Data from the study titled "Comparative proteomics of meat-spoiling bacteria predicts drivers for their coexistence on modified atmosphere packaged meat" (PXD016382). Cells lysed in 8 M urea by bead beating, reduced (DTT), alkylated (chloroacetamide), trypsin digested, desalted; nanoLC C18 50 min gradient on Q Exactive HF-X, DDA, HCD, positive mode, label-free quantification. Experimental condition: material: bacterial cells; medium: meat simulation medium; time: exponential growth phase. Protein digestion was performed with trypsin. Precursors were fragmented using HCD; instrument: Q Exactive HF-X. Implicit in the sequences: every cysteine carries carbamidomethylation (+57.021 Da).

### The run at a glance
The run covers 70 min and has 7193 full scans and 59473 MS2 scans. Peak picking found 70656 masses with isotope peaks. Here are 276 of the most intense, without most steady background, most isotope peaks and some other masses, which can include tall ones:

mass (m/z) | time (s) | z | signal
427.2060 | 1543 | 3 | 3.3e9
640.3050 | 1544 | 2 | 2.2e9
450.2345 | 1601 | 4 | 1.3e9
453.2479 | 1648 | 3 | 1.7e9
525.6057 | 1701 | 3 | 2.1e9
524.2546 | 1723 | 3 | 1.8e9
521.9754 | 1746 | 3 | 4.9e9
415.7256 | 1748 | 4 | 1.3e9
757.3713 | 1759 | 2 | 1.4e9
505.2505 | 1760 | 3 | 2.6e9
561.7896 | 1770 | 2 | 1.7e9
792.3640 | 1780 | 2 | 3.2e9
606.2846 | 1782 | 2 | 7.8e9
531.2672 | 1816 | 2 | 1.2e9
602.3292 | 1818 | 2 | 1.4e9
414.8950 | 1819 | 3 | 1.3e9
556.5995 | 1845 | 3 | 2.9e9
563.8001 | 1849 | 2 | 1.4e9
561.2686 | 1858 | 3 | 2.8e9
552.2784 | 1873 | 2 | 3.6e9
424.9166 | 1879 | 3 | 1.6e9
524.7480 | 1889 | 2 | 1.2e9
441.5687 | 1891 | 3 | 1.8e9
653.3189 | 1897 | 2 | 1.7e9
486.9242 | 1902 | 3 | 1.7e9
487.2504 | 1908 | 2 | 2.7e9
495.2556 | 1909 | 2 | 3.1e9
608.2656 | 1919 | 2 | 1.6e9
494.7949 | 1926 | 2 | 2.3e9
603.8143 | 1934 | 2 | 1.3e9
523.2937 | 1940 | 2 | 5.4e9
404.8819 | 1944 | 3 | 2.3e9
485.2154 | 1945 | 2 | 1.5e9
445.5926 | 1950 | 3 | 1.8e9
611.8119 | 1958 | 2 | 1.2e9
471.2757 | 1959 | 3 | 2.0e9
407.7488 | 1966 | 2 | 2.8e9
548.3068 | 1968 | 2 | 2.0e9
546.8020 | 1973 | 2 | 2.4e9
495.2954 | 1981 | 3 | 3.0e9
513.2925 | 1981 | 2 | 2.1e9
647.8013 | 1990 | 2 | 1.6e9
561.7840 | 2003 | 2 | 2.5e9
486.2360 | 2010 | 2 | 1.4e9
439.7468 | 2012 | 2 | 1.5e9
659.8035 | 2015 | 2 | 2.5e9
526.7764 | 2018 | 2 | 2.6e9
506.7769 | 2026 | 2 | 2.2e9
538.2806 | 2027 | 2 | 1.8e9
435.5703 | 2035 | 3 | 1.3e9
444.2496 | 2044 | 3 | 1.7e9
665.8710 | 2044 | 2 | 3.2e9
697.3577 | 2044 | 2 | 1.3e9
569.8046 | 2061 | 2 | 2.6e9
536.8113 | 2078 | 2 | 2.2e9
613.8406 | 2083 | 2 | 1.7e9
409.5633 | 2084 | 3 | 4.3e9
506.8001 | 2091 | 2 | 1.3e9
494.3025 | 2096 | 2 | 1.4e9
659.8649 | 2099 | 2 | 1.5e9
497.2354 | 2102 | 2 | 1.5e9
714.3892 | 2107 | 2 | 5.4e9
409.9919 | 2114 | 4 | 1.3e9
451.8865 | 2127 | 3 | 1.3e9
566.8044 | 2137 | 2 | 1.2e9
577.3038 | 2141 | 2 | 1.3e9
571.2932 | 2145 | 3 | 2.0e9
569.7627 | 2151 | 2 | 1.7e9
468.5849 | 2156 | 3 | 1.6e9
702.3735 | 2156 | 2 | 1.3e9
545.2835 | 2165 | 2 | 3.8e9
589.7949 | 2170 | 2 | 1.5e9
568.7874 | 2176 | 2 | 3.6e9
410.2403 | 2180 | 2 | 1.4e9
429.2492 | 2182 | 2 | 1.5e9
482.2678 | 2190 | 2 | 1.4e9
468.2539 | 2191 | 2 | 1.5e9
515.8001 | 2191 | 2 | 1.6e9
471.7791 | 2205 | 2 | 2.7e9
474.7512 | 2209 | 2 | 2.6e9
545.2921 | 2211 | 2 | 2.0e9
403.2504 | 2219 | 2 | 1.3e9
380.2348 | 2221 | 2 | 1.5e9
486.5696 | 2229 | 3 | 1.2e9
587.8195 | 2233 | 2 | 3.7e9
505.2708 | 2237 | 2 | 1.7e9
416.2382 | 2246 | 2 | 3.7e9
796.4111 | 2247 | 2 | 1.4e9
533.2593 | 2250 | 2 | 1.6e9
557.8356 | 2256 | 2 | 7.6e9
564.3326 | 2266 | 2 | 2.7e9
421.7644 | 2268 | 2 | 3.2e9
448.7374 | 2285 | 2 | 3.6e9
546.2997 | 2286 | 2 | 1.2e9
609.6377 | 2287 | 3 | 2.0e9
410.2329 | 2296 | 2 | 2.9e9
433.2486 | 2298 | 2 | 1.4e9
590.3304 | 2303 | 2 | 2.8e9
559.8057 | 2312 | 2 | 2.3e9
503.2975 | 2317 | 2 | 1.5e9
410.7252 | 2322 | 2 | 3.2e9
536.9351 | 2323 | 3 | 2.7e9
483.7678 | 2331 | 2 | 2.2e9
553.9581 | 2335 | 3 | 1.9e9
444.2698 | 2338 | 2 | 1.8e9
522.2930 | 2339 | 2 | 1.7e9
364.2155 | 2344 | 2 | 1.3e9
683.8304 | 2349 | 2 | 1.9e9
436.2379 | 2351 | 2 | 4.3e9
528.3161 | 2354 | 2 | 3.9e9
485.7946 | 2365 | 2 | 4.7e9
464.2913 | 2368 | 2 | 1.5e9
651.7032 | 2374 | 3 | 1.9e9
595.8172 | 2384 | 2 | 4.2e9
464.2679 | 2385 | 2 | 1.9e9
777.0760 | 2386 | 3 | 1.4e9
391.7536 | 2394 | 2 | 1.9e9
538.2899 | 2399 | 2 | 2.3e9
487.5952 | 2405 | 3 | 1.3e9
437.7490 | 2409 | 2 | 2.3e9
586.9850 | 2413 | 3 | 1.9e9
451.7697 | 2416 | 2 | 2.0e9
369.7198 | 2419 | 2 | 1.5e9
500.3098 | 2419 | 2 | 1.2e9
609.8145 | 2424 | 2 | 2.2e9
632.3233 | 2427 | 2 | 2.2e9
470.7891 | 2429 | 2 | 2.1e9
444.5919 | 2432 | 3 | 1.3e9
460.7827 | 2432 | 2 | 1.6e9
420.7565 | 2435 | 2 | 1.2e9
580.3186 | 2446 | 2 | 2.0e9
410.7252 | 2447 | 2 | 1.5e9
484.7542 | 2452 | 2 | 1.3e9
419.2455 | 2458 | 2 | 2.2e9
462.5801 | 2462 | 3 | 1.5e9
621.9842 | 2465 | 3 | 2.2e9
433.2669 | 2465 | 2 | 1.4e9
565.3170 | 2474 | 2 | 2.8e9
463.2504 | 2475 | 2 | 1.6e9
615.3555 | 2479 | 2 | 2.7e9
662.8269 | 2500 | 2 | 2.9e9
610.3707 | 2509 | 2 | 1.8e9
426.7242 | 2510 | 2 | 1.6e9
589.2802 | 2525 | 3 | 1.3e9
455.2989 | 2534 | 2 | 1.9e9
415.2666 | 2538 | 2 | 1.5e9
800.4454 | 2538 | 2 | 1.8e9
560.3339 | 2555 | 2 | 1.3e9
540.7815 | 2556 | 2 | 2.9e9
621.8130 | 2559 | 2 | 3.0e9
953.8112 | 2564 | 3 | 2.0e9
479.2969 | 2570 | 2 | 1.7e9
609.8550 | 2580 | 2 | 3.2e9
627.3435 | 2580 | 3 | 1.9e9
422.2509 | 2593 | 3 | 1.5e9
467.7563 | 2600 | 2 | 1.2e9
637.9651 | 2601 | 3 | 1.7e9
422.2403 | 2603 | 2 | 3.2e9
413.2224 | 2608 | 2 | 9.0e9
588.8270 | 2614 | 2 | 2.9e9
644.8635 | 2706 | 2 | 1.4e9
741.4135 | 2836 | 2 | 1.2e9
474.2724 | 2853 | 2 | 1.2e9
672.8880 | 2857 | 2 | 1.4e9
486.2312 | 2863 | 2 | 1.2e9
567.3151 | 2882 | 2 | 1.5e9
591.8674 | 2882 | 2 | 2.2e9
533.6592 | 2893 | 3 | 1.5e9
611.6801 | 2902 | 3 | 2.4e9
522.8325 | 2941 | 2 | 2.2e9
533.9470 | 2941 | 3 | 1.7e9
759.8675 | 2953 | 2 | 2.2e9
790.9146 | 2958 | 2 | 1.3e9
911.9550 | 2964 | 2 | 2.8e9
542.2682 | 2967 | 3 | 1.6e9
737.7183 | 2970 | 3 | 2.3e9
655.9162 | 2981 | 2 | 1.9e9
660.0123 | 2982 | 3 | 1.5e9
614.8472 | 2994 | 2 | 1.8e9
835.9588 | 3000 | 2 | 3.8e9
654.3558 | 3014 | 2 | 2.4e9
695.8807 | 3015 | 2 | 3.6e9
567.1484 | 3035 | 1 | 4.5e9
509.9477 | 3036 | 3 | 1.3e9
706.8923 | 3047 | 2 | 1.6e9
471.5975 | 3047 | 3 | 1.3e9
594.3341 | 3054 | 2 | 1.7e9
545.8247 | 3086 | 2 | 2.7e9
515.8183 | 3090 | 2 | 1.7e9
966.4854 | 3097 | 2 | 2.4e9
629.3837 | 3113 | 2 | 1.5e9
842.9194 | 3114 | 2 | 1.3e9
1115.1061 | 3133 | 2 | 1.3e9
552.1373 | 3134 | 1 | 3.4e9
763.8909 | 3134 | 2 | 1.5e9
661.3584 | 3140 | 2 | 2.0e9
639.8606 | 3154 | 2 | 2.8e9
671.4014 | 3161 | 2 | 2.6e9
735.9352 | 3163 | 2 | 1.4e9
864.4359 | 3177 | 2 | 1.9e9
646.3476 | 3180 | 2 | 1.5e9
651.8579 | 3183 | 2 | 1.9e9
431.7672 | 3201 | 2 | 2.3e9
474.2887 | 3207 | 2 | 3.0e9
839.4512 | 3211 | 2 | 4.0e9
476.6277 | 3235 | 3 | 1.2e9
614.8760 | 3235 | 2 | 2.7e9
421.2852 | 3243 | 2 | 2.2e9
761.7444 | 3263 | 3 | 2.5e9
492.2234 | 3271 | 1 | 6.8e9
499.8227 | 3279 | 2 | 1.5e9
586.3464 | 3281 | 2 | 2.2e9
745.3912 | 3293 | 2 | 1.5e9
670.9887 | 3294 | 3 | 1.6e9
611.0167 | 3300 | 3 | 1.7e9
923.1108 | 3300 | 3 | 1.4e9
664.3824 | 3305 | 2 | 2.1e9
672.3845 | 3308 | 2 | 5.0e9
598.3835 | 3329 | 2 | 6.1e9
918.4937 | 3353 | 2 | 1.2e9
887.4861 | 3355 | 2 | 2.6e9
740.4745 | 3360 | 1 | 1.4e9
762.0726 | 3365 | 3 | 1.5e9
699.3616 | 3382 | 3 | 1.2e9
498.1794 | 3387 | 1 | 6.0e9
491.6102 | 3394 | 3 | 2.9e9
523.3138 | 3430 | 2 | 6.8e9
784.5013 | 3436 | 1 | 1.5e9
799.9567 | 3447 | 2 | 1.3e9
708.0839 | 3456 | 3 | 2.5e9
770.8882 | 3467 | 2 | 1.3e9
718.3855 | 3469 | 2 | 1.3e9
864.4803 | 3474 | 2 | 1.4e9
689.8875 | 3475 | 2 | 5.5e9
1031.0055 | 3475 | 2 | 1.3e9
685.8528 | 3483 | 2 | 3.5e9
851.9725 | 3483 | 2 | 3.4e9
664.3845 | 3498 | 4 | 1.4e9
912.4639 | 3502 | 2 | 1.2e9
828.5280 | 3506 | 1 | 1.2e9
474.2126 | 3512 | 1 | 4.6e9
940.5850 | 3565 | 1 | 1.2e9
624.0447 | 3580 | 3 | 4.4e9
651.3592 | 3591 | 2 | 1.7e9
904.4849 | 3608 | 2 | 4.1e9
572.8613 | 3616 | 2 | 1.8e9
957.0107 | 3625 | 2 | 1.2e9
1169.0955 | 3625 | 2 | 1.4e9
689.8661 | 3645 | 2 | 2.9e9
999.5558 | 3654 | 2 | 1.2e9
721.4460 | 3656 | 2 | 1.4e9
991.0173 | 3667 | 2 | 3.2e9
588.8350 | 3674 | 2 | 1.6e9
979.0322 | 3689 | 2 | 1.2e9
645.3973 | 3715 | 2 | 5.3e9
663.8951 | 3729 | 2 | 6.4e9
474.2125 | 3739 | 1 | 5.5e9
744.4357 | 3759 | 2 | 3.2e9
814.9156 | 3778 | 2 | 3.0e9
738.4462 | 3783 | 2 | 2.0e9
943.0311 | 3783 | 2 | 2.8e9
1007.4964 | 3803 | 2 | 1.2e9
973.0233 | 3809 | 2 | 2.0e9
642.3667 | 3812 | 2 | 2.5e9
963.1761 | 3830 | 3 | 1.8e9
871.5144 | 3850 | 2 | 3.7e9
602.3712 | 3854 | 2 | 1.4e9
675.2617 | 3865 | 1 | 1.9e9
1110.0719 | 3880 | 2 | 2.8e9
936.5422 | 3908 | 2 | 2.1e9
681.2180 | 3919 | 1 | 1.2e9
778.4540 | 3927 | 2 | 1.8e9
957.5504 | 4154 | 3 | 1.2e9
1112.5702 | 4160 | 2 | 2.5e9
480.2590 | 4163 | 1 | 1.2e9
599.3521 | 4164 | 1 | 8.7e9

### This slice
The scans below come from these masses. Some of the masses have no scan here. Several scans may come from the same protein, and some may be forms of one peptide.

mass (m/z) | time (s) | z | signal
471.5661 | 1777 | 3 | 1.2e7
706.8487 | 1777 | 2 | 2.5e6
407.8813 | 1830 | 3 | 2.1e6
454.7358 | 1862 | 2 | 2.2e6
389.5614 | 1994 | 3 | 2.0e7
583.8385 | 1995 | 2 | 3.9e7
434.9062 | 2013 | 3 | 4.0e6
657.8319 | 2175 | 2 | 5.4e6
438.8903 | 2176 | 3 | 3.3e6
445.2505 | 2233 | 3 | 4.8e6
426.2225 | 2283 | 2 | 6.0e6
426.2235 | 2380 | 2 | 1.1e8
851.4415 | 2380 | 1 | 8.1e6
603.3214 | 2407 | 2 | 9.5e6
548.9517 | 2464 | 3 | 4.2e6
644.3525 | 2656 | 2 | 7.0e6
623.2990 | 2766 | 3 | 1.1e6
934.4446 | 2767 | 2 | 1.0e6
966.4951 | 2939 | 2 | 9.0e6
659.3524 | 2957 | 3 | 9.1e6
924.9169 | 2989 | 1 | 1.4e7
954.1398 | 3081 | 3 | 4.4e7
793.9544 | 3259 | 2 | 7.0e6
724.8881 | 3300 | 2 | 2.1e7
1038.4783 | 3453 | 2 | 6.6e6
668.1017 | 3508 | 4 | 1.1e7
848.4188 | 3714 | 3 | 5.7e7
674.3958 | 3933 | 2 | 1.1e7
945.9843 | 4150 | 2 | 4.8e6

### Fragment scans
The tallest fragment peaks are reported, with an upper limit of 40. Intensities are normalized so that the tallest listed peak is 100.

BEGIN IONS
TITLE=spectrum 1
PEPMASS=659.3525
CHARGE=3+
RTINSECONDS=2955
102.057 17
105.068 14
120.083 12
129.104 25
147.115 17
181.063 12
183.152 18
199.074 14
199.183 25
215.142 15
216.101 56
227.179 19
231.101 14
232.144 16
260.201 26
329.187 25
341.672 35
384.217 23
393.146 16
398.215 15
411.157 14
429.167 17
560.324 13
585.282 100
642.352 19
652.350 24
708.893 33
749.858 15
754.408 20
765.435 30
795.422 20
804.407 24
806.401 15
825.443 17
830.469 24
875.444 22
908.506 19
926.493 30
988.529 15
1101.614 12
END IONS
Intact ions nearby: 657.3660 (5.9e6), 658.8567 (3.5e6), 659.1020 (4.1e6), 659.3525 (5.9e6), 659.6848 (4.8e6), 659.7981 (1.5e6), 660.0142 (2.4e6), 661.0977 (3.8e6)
Fragment assignments: 147.115 = y1 +K, 260.201 = y2 +L, 830.469 = y7, 652.350 = y11^2+, 708.893 = y12^2+ +L, 765.435 = y13^2+ +L, 129.104 = y1-18, 199.074 = b2-18, 429.167 = b4-18, 102.057 = a1
Assignment: ESTELLDETKVEVQDLK, 90%
Protein: Uncharacterized protein (CKN69_11470, A0A2R8A1N8)

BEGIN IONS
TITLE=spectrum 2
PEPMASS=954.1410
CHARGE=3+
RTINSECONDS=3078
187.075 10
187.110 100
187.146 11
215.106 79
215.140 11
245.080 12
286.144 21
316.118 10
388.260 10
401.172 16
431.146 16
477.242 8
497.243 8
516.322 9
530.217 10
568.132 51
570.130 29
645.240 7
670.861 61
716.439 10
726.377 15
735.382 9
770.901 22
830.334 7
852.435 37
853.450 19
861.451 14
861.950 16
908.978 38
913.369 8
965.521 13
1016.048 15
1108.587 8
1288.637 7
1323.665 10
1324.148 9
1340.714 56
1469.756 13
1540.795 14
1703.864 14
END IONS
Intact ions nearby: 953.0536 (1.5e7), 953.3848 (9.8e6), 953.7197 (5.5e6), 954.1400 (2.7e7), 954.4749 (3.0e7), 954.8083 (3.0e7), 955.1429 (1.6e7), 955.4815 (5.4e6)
Fragment assignments: 388.260 = y4, 516.322 = y5 +Q, 716.439 = y7 +TV, 1340.714 = y12, 670.861 = y12^2+, 1469.756 = y13 +E, 735.382 = y13^2+, 1540.795 = y14 +A, 770.901 = y14^2+, 1703.864 = y15 +Y, 852.435 = y15^2+, 908.978 = y16^2+ +I, 965.521 = y17^2+ +I, 1016.048 = y18^2+ +T, 1108.587 = y20^2+ +GQ, 1323.665 = y24^2+, 215.106 = b2 +DV, 286.144 = b3 +A, 401.172 = b4 +D, 530.217 = b5 +E, 645.240 = b6 +D, 830.334 = b8 +GQ, 726.377 = y13-18^2+, 913.369 = b9-18, 187.110 = a2, 187.075 = AD internal, 187.146 = TI-28 internal, 215.140 = TI internal, 245.080 = DE internal, 316.118 = ADE internal, 431.146 = ADED internal, 477.242 = IYAE internal
Assignment: DVADEDGQTIIYAEPENFHTVQGALK, 99%
Protein: Probable transcriptional regulatory protein CKN69_03270 (CKN69_03270, A0A2R7ZQM6)

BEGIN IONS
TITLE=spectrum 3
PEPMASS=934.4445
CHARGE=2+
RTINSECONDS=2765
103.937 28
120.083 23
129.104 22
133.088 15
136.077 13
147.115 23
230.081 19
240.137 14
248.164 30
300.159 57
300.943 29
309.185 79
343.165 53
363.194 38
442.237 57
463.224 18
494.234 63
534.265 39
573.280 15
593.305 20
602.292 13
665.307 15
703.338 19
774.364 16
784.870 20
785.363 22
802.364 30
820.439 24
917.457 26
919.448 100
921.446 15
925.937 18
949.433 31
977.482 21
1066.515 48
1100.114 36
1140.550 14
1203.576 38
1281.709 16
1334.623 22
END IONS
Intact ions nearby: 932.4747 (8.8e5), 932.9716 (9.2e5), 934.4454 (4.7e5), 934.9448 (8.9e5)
Fragment assignments: 147.115 = y1 +K, 248.164 = y2 +T, 919.448 = y8, 1066.515 = y9 +F, 1203.576 = y10 +H, 602.292 = y10^2+, 1334.623 = y11 +M, 703.338 = y12^2+ +A, 784.870 = y13^2+ +Y, 300.159 = b3 +DAI, 463.224 = b4 +Y, 534.265 = b5 +A, 665.307 = b6 +M, 802.364 = b7 +H, 949.433 = b8 +F, 129.104 = y1-18, 921.446 = a8, 925.937 = prec-17^2+, 120.083 = imm. F, 136.077 = imm. Y
Assignment: DAIYAMHFPTSEEQTK, 99%
Protein: ATP-dependent DNA helicase RecG (CKN69_10800, A0A7Z8CXD9)

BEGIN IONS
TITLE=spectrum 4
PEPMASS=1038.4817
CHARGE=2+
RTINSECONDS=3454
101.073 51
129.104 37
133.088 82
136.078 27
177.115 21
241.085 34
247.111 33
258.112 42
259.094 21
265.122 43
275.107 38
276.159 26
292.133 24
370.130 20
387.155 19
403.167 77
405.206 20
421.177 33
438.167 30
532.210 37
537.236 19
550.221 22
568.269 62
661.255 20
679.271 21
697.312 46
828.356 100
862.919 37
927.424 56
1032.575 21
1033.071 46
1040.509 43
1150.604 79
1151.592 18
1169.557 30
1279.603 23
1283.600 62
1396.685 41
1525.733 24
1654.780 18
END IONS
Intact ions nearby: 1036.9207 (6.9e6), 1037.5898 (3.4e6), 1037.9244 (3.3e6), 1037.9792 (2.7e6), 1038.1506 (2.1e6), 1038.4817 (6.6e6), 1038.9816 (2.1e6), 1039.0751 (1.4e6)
Fragment assignments: 276.159 = y2 +EK, 405.206 = y3 +E, 568.269 = y4 +Y, 697.312 = y5 +E, 828.356 = y6 +M, 927.424 = y7 +V, 1040.509 = y8 +L, 1169.557 = y9 +E, 1283.600 = y10 +N, 1396.685 = y11 +L, 1525.733 = y12 +E, 1654.780 = y13 +E, 421.177 = b3 +EYQ, 550.221 = b4 +E, 679.271 = b5 +E, 129.104 = y1-18, 275.107 = b2-18, 403.167 = b3-18, 532.210 = b4-18, 661.255 = b5-18, 265.122 = a2, 241.085 = EE-18 internal, 258.112 = QE internal, 259.094 = EE internal, 292.133 = YQ internal, 387.155 = QEE internal, 101.073 = imm. Q, 136.078 = imm. Y
Assignment: EYQEELNELVMEYEEK selected as M+1, 99%
Protein: Uncharacterized protein (CKN69_11470, A0A2R8A1N8)

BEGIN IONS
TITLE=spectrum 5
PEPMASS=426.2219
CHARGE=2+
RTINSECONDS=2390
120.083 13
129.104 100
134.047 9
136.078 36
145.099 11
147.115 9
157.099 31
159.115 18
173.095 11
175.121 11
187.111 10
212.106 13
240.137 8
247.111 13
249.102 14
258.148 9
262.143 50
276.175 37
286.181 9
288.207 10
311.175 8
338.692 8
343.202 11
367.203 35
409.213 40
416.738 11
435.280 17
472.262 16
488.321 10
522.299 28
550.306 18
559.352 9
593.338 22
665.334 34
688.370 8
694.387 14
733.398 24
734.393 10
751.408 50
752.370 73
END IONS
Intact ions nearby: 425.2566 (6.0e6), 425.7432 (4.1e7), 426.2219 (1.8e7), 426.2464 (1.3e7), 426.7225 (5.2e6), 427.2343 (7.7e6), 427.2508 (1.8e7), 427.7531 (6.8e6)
Fragment assignments: 175.121 = y1 +R, 288.207 = y2 +L, 435.280 = y3 +F, 550.306 = y4 +D, 665.334 = y5 +D, 752.370 = y6 +S, 187.111 = b2 +VS, 159.115 = a2, 120.083 = imm. F
Assignment: VSDDFLR, 99%
Protein: Uncharacterized protein (CKN69_11470, A0A2R8A1N8)
Probably mixed in: VGTALFKD (2+, m/z 425.74): 134.047 = y1, 157.099 = b2, 258.148 = b3, 262.143 = y2, 409.213 = y3, 522.299 = y4, 593.338 = y5, 694.387 = y6, 751.408 = y7

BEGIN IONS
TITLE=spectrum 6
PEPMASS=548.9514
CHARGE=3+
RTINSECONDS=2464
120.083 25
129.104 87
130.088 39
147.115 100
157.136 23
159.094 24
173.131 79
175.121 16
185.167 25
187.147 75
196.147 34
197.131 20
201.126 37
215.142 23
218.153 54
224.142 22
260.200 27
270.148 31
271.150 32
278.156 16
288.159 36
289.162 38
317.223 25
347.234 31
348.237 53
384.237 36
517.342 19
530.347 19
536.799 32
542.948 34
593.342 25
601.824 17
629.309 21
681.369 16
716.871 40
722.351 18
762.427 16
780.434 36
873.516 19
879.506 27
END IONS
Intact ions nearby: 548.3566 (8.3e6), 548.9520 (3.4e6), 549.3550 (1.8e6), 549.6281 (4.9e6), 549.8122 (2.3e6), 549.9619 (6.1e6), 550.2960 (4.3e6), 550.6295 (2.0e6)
Fragment assignments: 147.115 = y1 +K, 536.799 = y9^2+, 593.342 = y10^2+ +L, 130.088 = y1-17, 542.948 = prec-18^3+
Assignment: QDSELANRLDELNK, 55% or another sequence or form, 45%
Protein: Uncharacterized protein (CKN69_11470, A0A2R8A1N8), if the peptide is right

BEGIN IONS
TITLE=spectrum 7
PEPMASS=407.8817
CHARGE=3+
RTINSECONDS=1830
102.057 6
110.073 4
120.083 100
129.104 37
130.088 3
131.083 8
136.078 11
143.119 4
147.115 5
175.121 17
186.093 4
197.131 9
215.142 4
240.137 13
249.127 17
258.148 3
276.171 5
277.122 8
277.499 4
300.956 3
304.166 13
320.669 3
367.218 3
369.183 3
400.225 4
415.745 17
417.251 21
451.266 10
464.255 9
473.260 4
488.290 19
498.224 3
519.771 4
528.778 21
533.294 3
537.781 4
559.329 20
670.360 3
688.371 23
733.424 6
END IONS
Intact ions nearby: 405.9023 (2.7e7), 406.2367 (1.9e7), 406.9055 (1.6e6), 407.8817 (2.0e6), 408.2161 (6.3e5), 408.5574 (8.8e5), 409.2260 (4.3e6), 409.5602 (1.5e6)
Fragment assignments: 175.121 = y1 +R, 304.166 = y2 +E, 417.251 = y3 +L, 488.290 = y4 +A, 559.329 = y5 +A, 688.371 = y6 +E, 473.260 = y8^2+ +EK, 537.781 = y9^2+ +E, 277.122 = b2 +FE, 400.225 = y3-17, 670.360 = y6-18, 464.255 = y8-18^2+, 528.778 = y9-18^2+, 249.127 = a2, 240.137 = EK-18 internal, 258.148 = EK internal, 102.057 = imm. E, 120.083 = imm. F
Assignment: FEEKEAALER, 99%
Protein: Uncharacterized protein (CKN69_11470, A0A2R8A1N8)

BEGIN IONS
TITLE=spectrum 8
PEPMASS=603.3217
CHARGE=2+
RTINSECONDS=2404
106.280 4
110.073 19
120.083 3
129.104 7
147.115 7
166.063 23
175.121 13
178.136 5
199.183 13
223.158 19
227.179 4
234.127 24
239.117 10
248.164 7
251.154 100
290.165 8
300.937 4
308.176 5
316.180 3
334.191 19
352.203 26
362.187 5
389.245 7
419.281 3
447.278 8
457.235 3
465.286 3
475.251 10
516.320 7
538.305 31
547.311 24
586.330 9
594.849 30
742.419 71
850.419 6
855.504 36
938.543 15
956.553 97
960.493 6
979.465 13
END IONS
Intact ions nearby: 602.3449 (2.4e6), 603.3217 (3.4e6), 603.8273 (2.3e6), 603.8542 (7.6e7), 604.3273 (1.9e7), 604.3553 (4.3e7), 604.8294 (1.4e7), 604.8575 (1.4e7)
Fragment assignments: 175.121 = y1 +R, 850.419 = y7, 979.465 = y8 +E, 227.179 = b2 +LI, 199.183 = a2
Assignment: LIESENMTLR, 90%
Protein: Uncharacterized protein (CKN69_11470, A0A2R8A1N8)
Probably mixed in: LHTLPEVIER (2+, m/z 603.85): 251.154 = b2, 352.203 = b3, 465.286 = b4, 516.320 = y4, 742.419 = y6, 855.504 = y7, 956.553 = y8

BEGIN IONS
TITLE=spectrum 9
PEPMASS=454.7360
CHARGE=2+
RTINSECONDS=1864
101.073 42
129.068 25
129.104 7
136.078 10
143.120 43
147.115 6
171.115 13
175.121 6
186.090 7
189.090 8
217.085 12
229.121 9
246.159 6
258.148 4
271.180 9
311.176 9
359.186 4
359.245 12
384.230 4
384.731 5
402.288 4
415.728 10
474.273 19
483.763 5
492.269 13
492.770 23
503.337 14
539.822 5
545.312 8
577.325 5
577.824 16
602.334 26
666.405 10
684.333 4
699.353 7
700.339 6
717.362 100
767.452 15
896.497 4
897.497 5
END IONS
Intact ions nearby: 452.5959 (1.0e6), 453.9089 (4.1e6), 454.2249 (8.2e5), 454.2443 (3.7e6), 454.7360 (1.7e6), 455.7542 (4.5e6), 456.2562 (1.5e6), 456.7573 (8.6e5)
Fragment assignments: no ion series assigned
Assignment: unassigned

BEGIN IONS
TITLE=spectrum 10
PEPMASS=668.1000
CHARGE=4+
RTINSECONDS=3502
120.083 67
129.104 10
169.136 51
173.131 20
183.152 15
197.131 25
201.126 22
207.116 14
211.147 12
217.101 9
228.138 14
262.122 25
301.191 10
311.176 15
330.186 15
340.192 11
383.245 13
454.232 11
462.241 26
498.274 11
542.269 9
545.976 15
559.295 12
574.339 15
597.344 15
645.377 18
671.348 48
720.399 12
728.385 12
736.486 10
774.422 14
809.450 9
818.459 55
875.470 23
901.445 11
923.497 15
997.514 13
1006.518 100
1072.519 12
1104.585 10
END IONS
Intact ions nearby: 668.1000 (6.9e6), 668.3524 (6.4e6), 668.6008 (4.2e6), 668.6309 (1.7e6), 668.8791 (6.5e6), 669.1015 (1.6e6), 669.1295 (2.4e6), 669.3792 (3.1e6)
Fragment assignments: 383.245 = y3 +HVK, 498.274 = y4 +D, 597.344 = y5 +V, 728.385 = y6 +M, 1072.519 = y9 +TDQ, 901.445 = y15^2+, 1006.518 = y17^2+ +PL, 671.348 = y17^3+, 1104.585 = y19^2+ +PV, 201.126 = b2 +LS, 462.241 = b4 +FN, 559.295 = b5 +P, 129.104 = y1-18, 997.514 = y17-18^2+, 330.186 = b3-18, 542.269 = b5-17, 173.131 = a2, 169.136 = PV-28 internal, 183.152 = PL-28 internal, 197.131 = PV internal, 211.147 = PL internal, 262.122 = FN internal, 311.176 = NPV internal, 340.192 = PLE internal, 120.083 = imm. F
Assignment: LSFNPVPLEETKEITDQMVDHVK, 90%
Protein: Uncharacterized protein (CKN69_11470, A0A2R8A1N8)

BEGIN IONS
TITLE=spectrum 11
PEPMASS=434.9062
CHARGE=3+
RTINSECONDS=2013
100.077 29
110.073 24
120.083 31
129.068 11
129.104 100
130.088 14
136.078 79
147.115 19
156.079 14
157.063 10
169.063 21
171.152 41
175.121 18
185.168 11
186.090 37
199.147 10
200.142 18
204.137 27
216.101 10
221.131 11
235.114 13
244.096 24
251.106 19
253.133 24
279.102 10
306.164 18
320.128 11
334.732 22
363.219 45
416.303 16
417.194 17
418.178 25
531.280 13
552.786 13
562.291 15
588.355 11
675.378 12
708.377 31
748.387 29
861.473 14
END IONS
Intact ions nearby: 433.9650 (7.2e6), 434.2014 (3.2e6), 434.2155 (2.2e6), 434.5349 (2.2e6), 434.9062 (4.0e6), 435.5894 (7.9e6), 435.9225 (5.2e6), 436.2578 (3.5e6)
Fragment assignments: 147.115 = y1 +K, 416.303 = y3 +LR, 588.355 = y5 +GD, 748.387 = y6 +C, 861.473 = y7 +I, 552.786 = y9^2+ +NE, 199.147 = b2 +VV, 129.104 = y1-18, 130.088 = y1-17, 200.142 = y3-17^2+, 171.152 = a2
Assignment: VVNEICGDLRK, 99%
Protein: ATP-dependent DNA helicase RecG (CKN69_10800, A0A7Z8CXD9)

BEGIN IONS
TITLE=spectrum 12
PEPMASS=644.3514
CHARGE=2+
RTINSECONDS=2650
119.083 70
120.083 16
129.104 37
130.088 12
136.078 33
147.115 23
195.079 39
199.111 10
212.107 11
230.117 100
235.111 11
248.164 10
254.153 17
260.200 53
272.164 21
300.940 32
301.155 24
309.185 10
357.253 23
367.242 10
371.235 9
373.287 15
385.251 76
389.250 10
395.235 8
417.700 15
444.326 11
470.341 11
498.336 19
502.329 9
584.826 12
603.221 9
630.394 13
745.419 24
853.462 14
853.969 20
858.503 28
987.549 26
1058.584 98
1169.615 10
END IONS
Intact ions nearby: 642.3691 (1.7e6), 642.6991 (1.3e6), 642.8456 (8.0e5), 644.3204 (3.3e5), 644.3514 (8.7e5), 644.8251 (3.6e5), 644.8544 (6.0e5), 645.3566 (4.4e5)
Fragment assignments: 147.115 = y1 +K, 260.200 = y2 +L, 502.329 = y4 +LE, 630.394 = y5 +Q, 745.419 = y6 +D, 858.503 = y7 +L, 987.549 = y8 +E, 1058.584 = y9 +A, 230.117 = b2 +TQ, 301.155 = b3 +A, 129.104 = y1-18, 130.088 = y1-17, 371.235 = y3-18, 1169.615 = y10-17, 584.826 = y10-18^2+, 212.107 = b2-18
Assignment: TQAELDQLELK, 99%
Protein: Uncharacterized protein (CKN69_11470, A0A2R8A1N8)

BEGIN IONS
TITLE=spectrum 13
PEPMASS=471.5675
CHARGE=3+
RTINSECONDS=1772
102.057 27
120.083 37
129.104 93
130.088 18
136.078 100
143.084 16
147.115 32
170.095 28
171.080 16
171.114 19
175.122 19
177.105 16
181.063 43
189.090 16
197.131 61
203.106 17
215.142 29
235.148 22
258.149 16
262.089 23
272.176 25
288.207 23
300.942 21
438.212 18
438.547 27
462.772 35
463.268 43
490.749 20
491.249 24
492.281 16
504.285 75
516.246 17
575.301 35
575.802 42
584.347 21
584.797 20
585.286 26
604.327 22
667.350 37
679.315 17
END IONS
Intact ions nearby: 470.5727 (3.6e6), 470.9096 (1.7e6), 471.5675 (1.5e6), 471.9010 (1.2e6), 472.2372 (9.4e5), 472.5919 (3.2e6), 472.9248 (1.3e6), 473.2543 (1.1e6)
Fragment assignments: 175.122 = y1 +R, 288.207 = y2 +L, 504.285 = y4 +SE, 667.350 = y5 +Y, 516.246 = b6, 120.083 = b3-18^2+, 102.057 = imm. E, 136.078 = imm. Y
Assignment: AKGSGDETYSELR, 90%
Protein: Probable transcriptional regulatory protein CKN69_03270 (CKN69_03270, A0A2R7ZQM6)

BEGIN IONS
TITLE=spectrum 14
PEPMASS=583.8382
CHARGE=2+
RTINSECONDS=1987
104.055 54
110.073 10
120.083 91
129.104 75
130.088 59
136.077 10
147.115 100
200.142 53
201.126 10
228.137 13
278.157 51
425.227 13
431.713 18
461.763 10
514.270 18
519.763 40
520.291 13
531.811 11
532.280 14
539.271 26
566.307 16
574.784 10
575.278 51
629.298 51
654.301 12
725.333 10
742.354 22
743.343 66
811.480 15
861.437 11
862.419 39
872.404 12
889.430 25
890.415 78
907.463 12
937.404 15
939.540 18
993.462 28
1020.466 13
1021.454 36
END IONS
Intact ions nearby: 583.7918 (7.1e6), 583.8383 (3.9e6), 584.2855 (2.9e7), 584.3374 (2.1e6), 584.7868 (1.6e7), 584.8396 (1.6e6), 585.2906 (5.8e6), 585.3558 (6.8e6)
Fragment assignments: 147.115 = y1 +K, 811.480 = y7, 939.540 = y8 +Q, 228.137 = b2 +NI, 129.104 = y1-18, 130.088 = y1-17, 461.763 = y8-17^2+, 200.142 = a2, 110.073 = imm. H
Assignment: NIQTHAELIK, 90%
Protein: Uncharacterized protein (CKN69_11470, A0A2R8A1N8)
Probably mixed in: ELRDNNFMK (2+, m/z 583.79): 278.157 = y2, 425.227 = y3, 514.270 = b4, 539.271 = y4, 742.354 = b6, 889.430 = b7, 1020.466 = b8

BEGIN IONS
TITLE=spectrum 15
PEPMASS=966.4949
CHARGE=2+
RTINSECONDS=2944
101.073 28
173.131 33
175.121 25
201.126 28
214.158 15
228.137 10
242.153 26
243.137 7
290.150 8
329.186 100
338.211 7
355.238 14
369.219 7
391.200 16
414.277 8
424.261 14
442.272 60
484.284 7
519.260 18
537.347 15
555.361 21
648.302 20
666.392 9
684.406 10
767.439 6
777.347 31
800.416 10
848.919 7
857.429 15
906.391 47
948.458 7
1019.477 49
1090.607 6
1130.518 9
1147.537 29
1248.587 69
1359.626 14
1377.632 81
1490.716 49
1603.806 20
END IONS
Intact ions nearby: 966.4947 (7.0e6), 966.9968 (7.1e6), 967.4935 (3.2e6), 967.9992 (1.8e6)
Fragment assignments: 175.121 = y1 +R, 290.150 = y2 +D, 391.200 = y3 +T, 519.260 = y4 +Q, 648.302 = y5 +E, 777.347 = y6 +E, 906.391 = y7 +E, 1019.477 = y8 +L, 1147.537 = y9 +Q, 1248.587 = y10 +T, 1377.632 = y11 +E, 1490.716 = y12 +L, 1603.806 = y13 +L, 201.126 = b2 +TV, 329.186 = b3 +Q, 442.272 = b4 +L, 555.361 = b5 +L, 684.406 = b6 +E, 1130.518 = y9-17, 1359.626 = y11-18, 857.429 = y14-18^2+, 424.261 = b4-18, 537.347 = b5-18, 666.392 = b6-18, 767.439 = b7-18, 173.131 = a2, 414.277 = a4, 214.158 = QL-28 internal, 228.137 = VQ internal, 242.153 = QL internal, 243.137 = LE internal, 355.238 = QLL internal, 484.284 = QLLE internal, 101.073 = imm. Q
Assignment: TVQLLETQLEEEQTDR, 99%
Protein: Uncharacterized protein (CKN69_11470, A0A2R8A1N8)

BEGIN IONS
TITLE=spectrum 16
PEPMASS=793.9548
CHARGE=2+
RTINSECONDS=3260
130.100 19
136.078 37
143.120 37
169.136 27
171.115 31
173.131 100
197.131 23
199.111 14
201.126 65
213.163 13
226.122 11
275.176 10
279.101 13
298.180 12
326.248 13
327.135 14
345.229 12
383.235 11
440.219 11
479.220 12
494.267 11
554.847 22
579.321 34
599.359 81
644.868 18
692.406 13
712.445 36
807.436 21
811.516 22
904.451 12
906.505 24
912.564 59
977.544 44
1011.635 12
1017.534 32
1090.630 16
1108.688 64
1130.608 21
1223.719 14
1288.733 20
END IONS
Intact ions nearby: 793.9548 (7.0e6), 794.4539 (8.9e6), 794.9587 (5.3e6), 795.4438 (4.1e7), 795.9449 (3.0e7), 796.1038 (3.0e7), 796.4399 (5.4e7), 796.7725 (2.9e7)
Fragment assignments: 275.176 = y3 +GAK, 599.359 = y6 +PQV, 712.445 = y7 +L, 811.516 = y8 +V, 912.564 = y9 +T, 1011.635 = y10 +V, 1108.688 = y11 +P, 554.847 = y11^2+, 1223.719 = y12 +D, 201.126 = b2 +SI, 479.220 = b4 +YD, 173.131 = a2, 169.136 = PV-28 internal, 197.131 = PV internal, 213.163 = VL internal, 226.122 = PQ internal, 279.101 = YD internal, 298.180 = PVT internal, 136.078 = imm. Y
Assignment: SIYDPVTVLPQVGAK, 99%
Protein: ATP-dependent DNA helicase RecG (CKN69_10800, A0A7Z8CXD9)
Probably mixed in: GIEPTIAVDLPAYTK (2+, m/z 794.45): 171.115 = b2, 579.321 = y5, 692.406 = y6, 807.436 = y7, 906.505 = y8, 977.544 = y9, 1090.630 = y10, 1288.733 = y12

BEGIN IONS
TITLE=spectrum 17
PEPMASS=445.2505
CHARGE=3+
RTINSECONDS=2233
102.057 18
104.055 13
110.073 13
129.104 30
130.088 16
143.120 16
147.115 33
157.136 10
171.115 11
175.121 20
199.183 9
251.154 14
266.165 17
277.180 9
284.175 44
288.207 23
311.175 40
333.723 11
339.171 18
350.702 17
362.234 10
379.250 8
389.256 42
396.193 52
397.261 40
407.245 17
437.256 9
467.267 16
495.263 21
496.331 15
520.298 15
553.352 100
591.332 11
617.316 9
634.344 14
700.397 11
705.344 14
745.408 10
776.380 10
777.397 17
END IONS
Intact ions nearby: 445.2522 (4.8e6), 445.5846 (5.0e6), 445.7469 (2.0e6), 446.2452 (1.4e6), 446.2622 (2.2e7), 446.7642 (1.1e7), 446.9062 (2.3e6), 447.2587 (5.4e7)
Fragment assignments: 175.121 = y1 +R, 288.207 = y2 +L, 389.256 = y3 +T, 520.298 = y4 +M, 634.344 = y5 +N, 700.397 = b6, 350.702 = b6^2+, 617.316 = y5-17, 102.057 = imm. E, 104.055 = imm. M
Assignment: KLIESENMTLR, 99%
Protein: Uncharacterized protein (CKN69_11470, A0A2R8A1N8)

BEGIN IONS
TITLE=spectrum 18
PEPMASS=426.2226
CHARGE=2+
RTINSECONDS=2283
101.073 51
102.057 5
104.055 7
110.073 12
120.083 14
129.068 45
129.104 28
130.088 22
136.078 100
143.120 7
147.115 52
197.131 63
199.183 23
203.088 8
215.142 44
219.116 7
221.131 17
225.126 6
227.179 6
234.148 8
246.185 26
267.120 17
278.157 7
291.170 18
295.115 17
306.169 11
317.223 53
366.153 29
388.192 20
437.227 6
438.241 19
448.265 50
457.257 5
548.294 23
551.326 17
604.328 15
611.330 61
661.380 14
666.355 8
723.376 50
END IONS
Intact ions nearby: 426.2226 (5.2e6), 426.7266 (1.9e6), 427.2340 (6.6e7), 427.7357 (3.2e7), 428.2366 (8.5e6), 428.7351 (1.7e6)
Fragment assignments: 147.115 = y1 +K, 234.148 = y2 +S, 291.170 = y3 +G, 438.241 = y4 +F, 551.326 = y5 +L, 666.355 = y6 +D, 723.376 = y7 +G, 129.068 = b2 +GA, 129.104 = y1-18, 130.088 = y1-17, 101.073 = a2, 120.083 = imm. F
Assignment: GAGDLFGSK, 99%
Protein: ATP-dependent DNA helicase RecG (CKN69_10800, A0A7Z8CXD9)

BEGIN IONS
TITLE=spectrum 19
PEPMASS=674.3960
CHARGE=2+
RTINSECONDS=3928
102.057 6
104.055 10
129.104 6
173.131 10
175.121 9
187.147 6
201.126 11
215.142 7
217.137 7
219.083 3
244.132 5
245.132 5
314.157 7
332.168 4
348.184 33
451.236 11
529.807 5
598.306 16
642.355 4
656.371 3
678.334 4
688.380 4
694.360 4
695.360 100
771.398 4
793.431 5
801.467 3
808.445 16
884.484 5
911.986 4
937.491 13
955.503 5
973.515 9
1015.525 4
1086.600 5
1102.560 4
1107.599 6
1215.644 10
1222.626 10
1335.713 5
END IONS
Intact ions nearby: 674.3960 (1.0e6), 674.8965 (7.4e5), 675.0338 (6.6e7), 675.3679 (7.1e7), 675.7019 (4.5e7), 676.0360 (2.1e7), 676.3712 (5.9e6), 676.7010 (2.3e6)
Fragment assignments: 175.121 = y1 +R, 694.360 = y6, 793.431 = y7 +V, 215.142 = b2 +TI, 187.147 = a2
Assignment: TILNLVTEAFAR, 90%
Protein: ATP-dependent DNA helicase RecG (CKN69_10800, A0A7Z8CXD9)

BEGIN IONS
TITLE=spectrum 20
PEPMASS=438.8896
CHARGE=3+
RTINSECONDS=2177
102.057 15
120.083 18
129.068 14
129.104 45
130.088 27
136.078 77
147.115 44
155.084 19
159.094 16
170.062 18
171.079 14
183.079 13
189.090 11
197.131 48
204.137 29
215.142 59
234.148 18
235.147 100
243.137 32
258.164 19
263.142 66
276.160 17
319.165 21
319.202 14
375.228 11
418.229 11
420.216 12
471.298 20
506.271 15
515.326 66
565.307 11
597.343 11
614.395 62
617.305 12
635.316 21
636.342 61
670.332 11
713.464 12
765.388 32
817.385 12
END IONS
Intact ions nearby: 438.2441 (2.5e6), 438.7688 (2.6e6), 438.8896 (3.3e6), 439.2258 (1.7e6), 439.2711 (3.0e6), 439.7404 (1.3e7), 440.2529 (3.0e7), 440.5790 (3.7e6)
Fragment assignments: 147.115 = y1 +K, 597.343 = y5, 243.137 = b2 +EI, 817.385 = b7, 130.088 = y1-17, 420.216 = y7-17^2+, 102.057 = a1, 215.142 = a2
Assignment: EITDQMVDHVK, 90%
Protein: Uncharacterized protein (CKN69_11470, A0A2R8A1N8)

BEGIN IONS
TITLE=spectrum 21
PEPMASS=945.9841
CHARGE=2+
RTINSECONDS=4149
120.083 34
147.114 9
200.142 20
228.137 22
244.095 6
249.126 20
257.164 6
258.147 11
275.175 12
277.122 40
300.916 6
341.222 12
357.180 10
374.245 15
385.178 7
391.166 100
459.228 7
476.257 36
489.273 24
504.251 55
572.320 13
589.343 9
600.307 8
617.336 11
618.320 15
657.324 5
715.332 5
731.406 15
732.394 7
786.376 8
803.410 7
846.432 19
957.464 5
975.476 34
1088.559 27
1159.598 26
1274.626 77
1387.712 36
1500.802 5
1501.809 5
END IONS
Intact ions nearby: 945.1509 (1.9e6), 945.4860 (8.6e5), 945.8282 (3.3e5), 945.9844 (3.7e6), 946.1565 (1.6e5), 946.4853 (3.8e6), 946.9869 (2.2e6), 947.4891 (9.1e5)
Fragment assignments: 147.114 = y1 +K, 275.175 = y2 +Q, 374.245 = y3 +V, 489.273 = y4 +D, 618.320 = y5 +E, 731.406 = y6 +L, 846.432 = y7 +D, 975.476 = y8 +E, 1088.559 = y9 +L, 1159.598 = y10 +A, 1274.626 = y11 +D, 1387.712 = y12 +I, 1500.802 = y13 +L, 277.122 = b2 +FE, 391.166 = b3 +N, 504.251 = b4 +L, 617.336 = b5 +I, 803.410 = b7 +DA, 257.164 = y2-18, 258.147 = y2-17, 957.464 = y8-18, 600.307 = b5-17, 715.332 = b6-17, 786.376 = b7-17, 249.126 = a2, 476.257 = a4, 589.343 = a5, 200.142 = NL-28 internal, 228.137 = NL internal, 244.095 = EN internal, 341.222 = NLI internal, 357.180 = ENL internal, 120.083 = imm. F, 1501.809 = y13 isotope
Assignment: FENLIDALEDLEDVQK, 99%
Protein: Probable transcriptional regulatory protein CKN69_03270 (CKN69_03270, A0A2R7ZQM6)

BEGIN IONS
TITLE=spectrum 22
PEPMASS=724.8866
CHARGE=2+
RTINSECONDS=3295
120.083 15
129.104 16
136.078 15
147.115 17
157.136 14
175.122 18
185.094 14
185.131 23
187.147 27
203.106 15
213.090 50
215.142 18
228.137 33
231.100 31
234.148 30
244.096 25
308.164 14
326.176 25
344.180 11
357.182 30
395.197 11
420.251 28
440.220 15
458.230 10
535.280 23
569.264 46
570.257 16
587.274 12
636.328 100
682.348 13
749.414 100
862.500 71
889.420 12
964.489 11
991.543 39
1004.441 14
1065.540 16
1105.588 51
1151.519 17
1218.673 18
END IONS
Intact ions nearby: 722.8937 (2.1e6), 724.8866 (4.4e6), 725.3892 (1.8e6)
Fragment assignments: 147.115 = y1 +K, 234.148 = y2 +S, 420.251 = y4 +SV, 535.280 = y5 +D, 636.328 = y6 +T, 749.414 = y7 +I, 862.500 = y8 +L, 991.543 = y9 +E, 1105.588 = y10 +N, 1218.673 = y11 +L, 231.100 = b2 +ET, 458.230 = b4 +LN, 587.274 = b5 +E, 129.104 = y1-18, 213.090 = b2-18, 326.176 = b3-18, 440.220 = b4-18, 569.264 = b5-18, 682.348 = b6-18, 203.106 = a2, 187.147 = TL-28 internal, 215.142 = TL internal, 228.137 = LN internal, 244.096 = NE internal, 357.182 = LNE internal
Assignment: ETLNELITDSVSK, 99%
Protein: Uncharacterized protein (CKN69_11470, A0A2R8A1N8)

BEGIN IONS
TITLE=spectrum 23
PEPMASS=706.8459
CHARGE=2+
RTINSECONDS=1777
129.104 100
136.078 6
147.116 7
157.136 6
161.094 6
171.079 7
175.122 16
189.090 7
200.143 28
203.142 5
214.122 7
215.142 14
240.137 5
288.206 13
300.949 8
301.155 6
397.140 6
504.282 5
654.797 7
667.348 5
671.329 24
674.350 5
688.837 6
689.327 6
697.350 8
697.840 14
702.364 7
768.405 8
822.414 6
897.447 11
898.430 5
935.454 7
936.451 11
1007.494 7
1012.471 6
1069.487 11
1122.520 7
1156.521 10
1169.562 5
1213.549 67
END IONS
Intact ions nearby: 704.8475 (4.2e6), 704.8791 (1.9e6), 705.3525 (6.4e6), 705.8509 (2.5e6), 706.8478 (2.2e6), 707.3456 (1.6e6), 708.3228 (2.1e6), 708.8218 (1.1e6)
The same neutral mass as scan 13, at another charge and at about the same time. The peaks in common include scan 13's y1, y2, y4 and y5.
Fragment assignments: 175.122 = y1 +R, 288.206 = y2 +L, 504.282 = y4 +SE, 667.348 = y5 +Y, 768.405 = y6 +T, 897.447 = y7 +E, 1012.471 = y8 +D, 1069.487 = y9 +G, 1156.521 = y10 +S, 1213.549 = y11 +G, 671.329 = y12^2+ +K, 200.143 = b2 +AK, 240.137 = b3-17, 697.840 = prec-18^2+, 136.078 = imm. Y
Assignment: AKGSGDETYSELR, 99%
Protein: Probable transcriptional regulatory protein CKN69_03270 (CKN69_03270, A0A2R7ZQM6)

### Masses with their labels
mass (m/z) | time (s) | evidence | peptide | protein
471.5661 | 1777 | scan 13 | AKGSGDETYSELR | Probable transcriptional regulatory protein CKN69_03270 (A0A2R7ZQM6)
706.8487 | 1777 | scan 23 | AKGSGDETYSELR | Probable transcriptional regulatory protein CKN69_03270 (A0A2R7ZQM6)
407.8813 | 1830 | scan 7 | FEEKEAALER | Uncharacterized protein (A0A2R8A1N8)
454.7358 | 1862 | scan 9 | unlabelled | -
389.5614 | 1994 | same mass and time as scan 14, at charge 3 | NIQTHAELIK | Uncharacterized protein (A0A2R8A1N8)
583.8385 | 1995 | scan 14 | NIQTHAELIK | Uncharacterized protein (A0A2R8A1N8)
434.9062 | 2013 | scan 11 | VVNEICGDLRK | ATP-dependent DNA helicase RecG (A0A7Z8CXD9)
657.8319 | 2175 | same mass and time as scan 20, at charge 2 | EITDQMVDHVK | Uncharacterized protein (A0A2R8A1N8)
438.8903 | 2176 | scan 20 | EITDQMVDHVK | Uncharacterized protein (A0A2R8A1N8)
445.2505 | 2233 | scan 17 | KLIESENMTLR | Uncharacterized protein (A0A2R8A1N8)
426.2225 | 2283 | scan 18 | GAGDLFGSK | ATP-dependent DNA helicase RecG (A0A7Z8CXD9)
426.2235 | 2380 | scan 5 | VSDDFLR | Uncharacterized protein (A0A2R8A1N8)
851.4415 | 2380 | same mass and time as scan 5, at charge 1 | VSDDFLR | Uncharacterized protein (A0A2R8A1N8)
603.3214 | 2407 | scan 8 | LIESENMTLR | Uncharacterized protein (A0A2R8A1N8)
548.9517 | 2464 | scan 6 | QDSELANRLDELNK (uncertain) | Uncharacterized protein (A0A2R8A1N8), if the peptide is right
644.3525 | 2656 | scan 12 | TQAELDQLELK | Uncharacterized protein (A0A2R8A1N8)
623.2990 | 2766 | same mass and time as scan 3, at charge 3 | DAIYAMHFPTSEEQTK | ATP-dependent DNA helicase RecG (A0A7Z8CXD9)
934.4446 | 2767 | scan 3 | DAIYAMHFPTSEEQTK | ATP-dependent DNA helicase RecG (A0A7Z8CXD9)
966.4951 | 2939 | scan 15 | TVQLLETQLEEEQTDR | Uncharacterized protein (A0A2R8A1N8)
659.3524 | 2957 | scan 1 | ESTELLDETKVEVQDLK | Uncharacterized protein (A0A2R8A1N8)
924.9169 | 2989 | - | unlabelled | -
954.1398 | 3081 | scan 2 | DVADEDGQTIIYAEPENFHTVQGALK | Probable transcriptional regulatory protein CKN69_03270 (A0A2R7ZQM6)
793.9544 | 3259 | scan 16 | SIYDPVTVLPQVGAK | ATP-dependent DNA helicase RecG (A0A7Z8CXD9)
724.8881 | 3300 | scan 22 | ETLNELITDSVSK | Uncharacterized protein (A0A2R8A1N8)
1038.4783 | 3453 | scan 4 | EYQEELNELVMEYEEK selected as M+1 | Uncharacterized protein (A0A2R8A1N8)
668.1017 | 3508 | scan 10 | LSFNPVPLEETKEITDQMVDHVK | Uncharacterized protein (A0A2R8A1N8)
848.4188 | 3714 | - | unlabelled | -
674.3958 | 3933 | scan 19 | TILNLVTEAFAR | ATP-dependent DNA helicase RecG (A0A7Z8CXD9)
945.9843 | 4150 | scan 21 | FENLIDALEDLEDVQK | Probable transcriptional regulatory protein CKN69_03270 (A0A2R7ZQM6)

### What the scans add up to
- Scans 1, 4, 5, 7, 8, 10, 12, 14, 15, 17, 20 and 22: 12 peptides of Uncharacterized protein (CKN69_11470, A0A2R8A1N8). These scans cover residues 12-47, 56-81, 198-214, 232-238, 268-278 and 394-430 of its 437 residues. Scan 6 may belong here too.
- Scans 2, 13, 21 and 23: 3 peptides of Probable transcriptional regulatory protein CKN69_03270 (CKN69_03270, A0A2R7ZQM6). These scans cover residues 71-83, 160-185 and 215-230 of its 239 residues.
- Scans 3, 11, 16, 18 and 19: 5 peptides of ATP-dependent DNA helicase RecG (CKN69_10800, A0A7Z8CXD9). These scans cover residues 4-18, 156-167, 191-206, 265-275 and 615-623 of its 682 residues.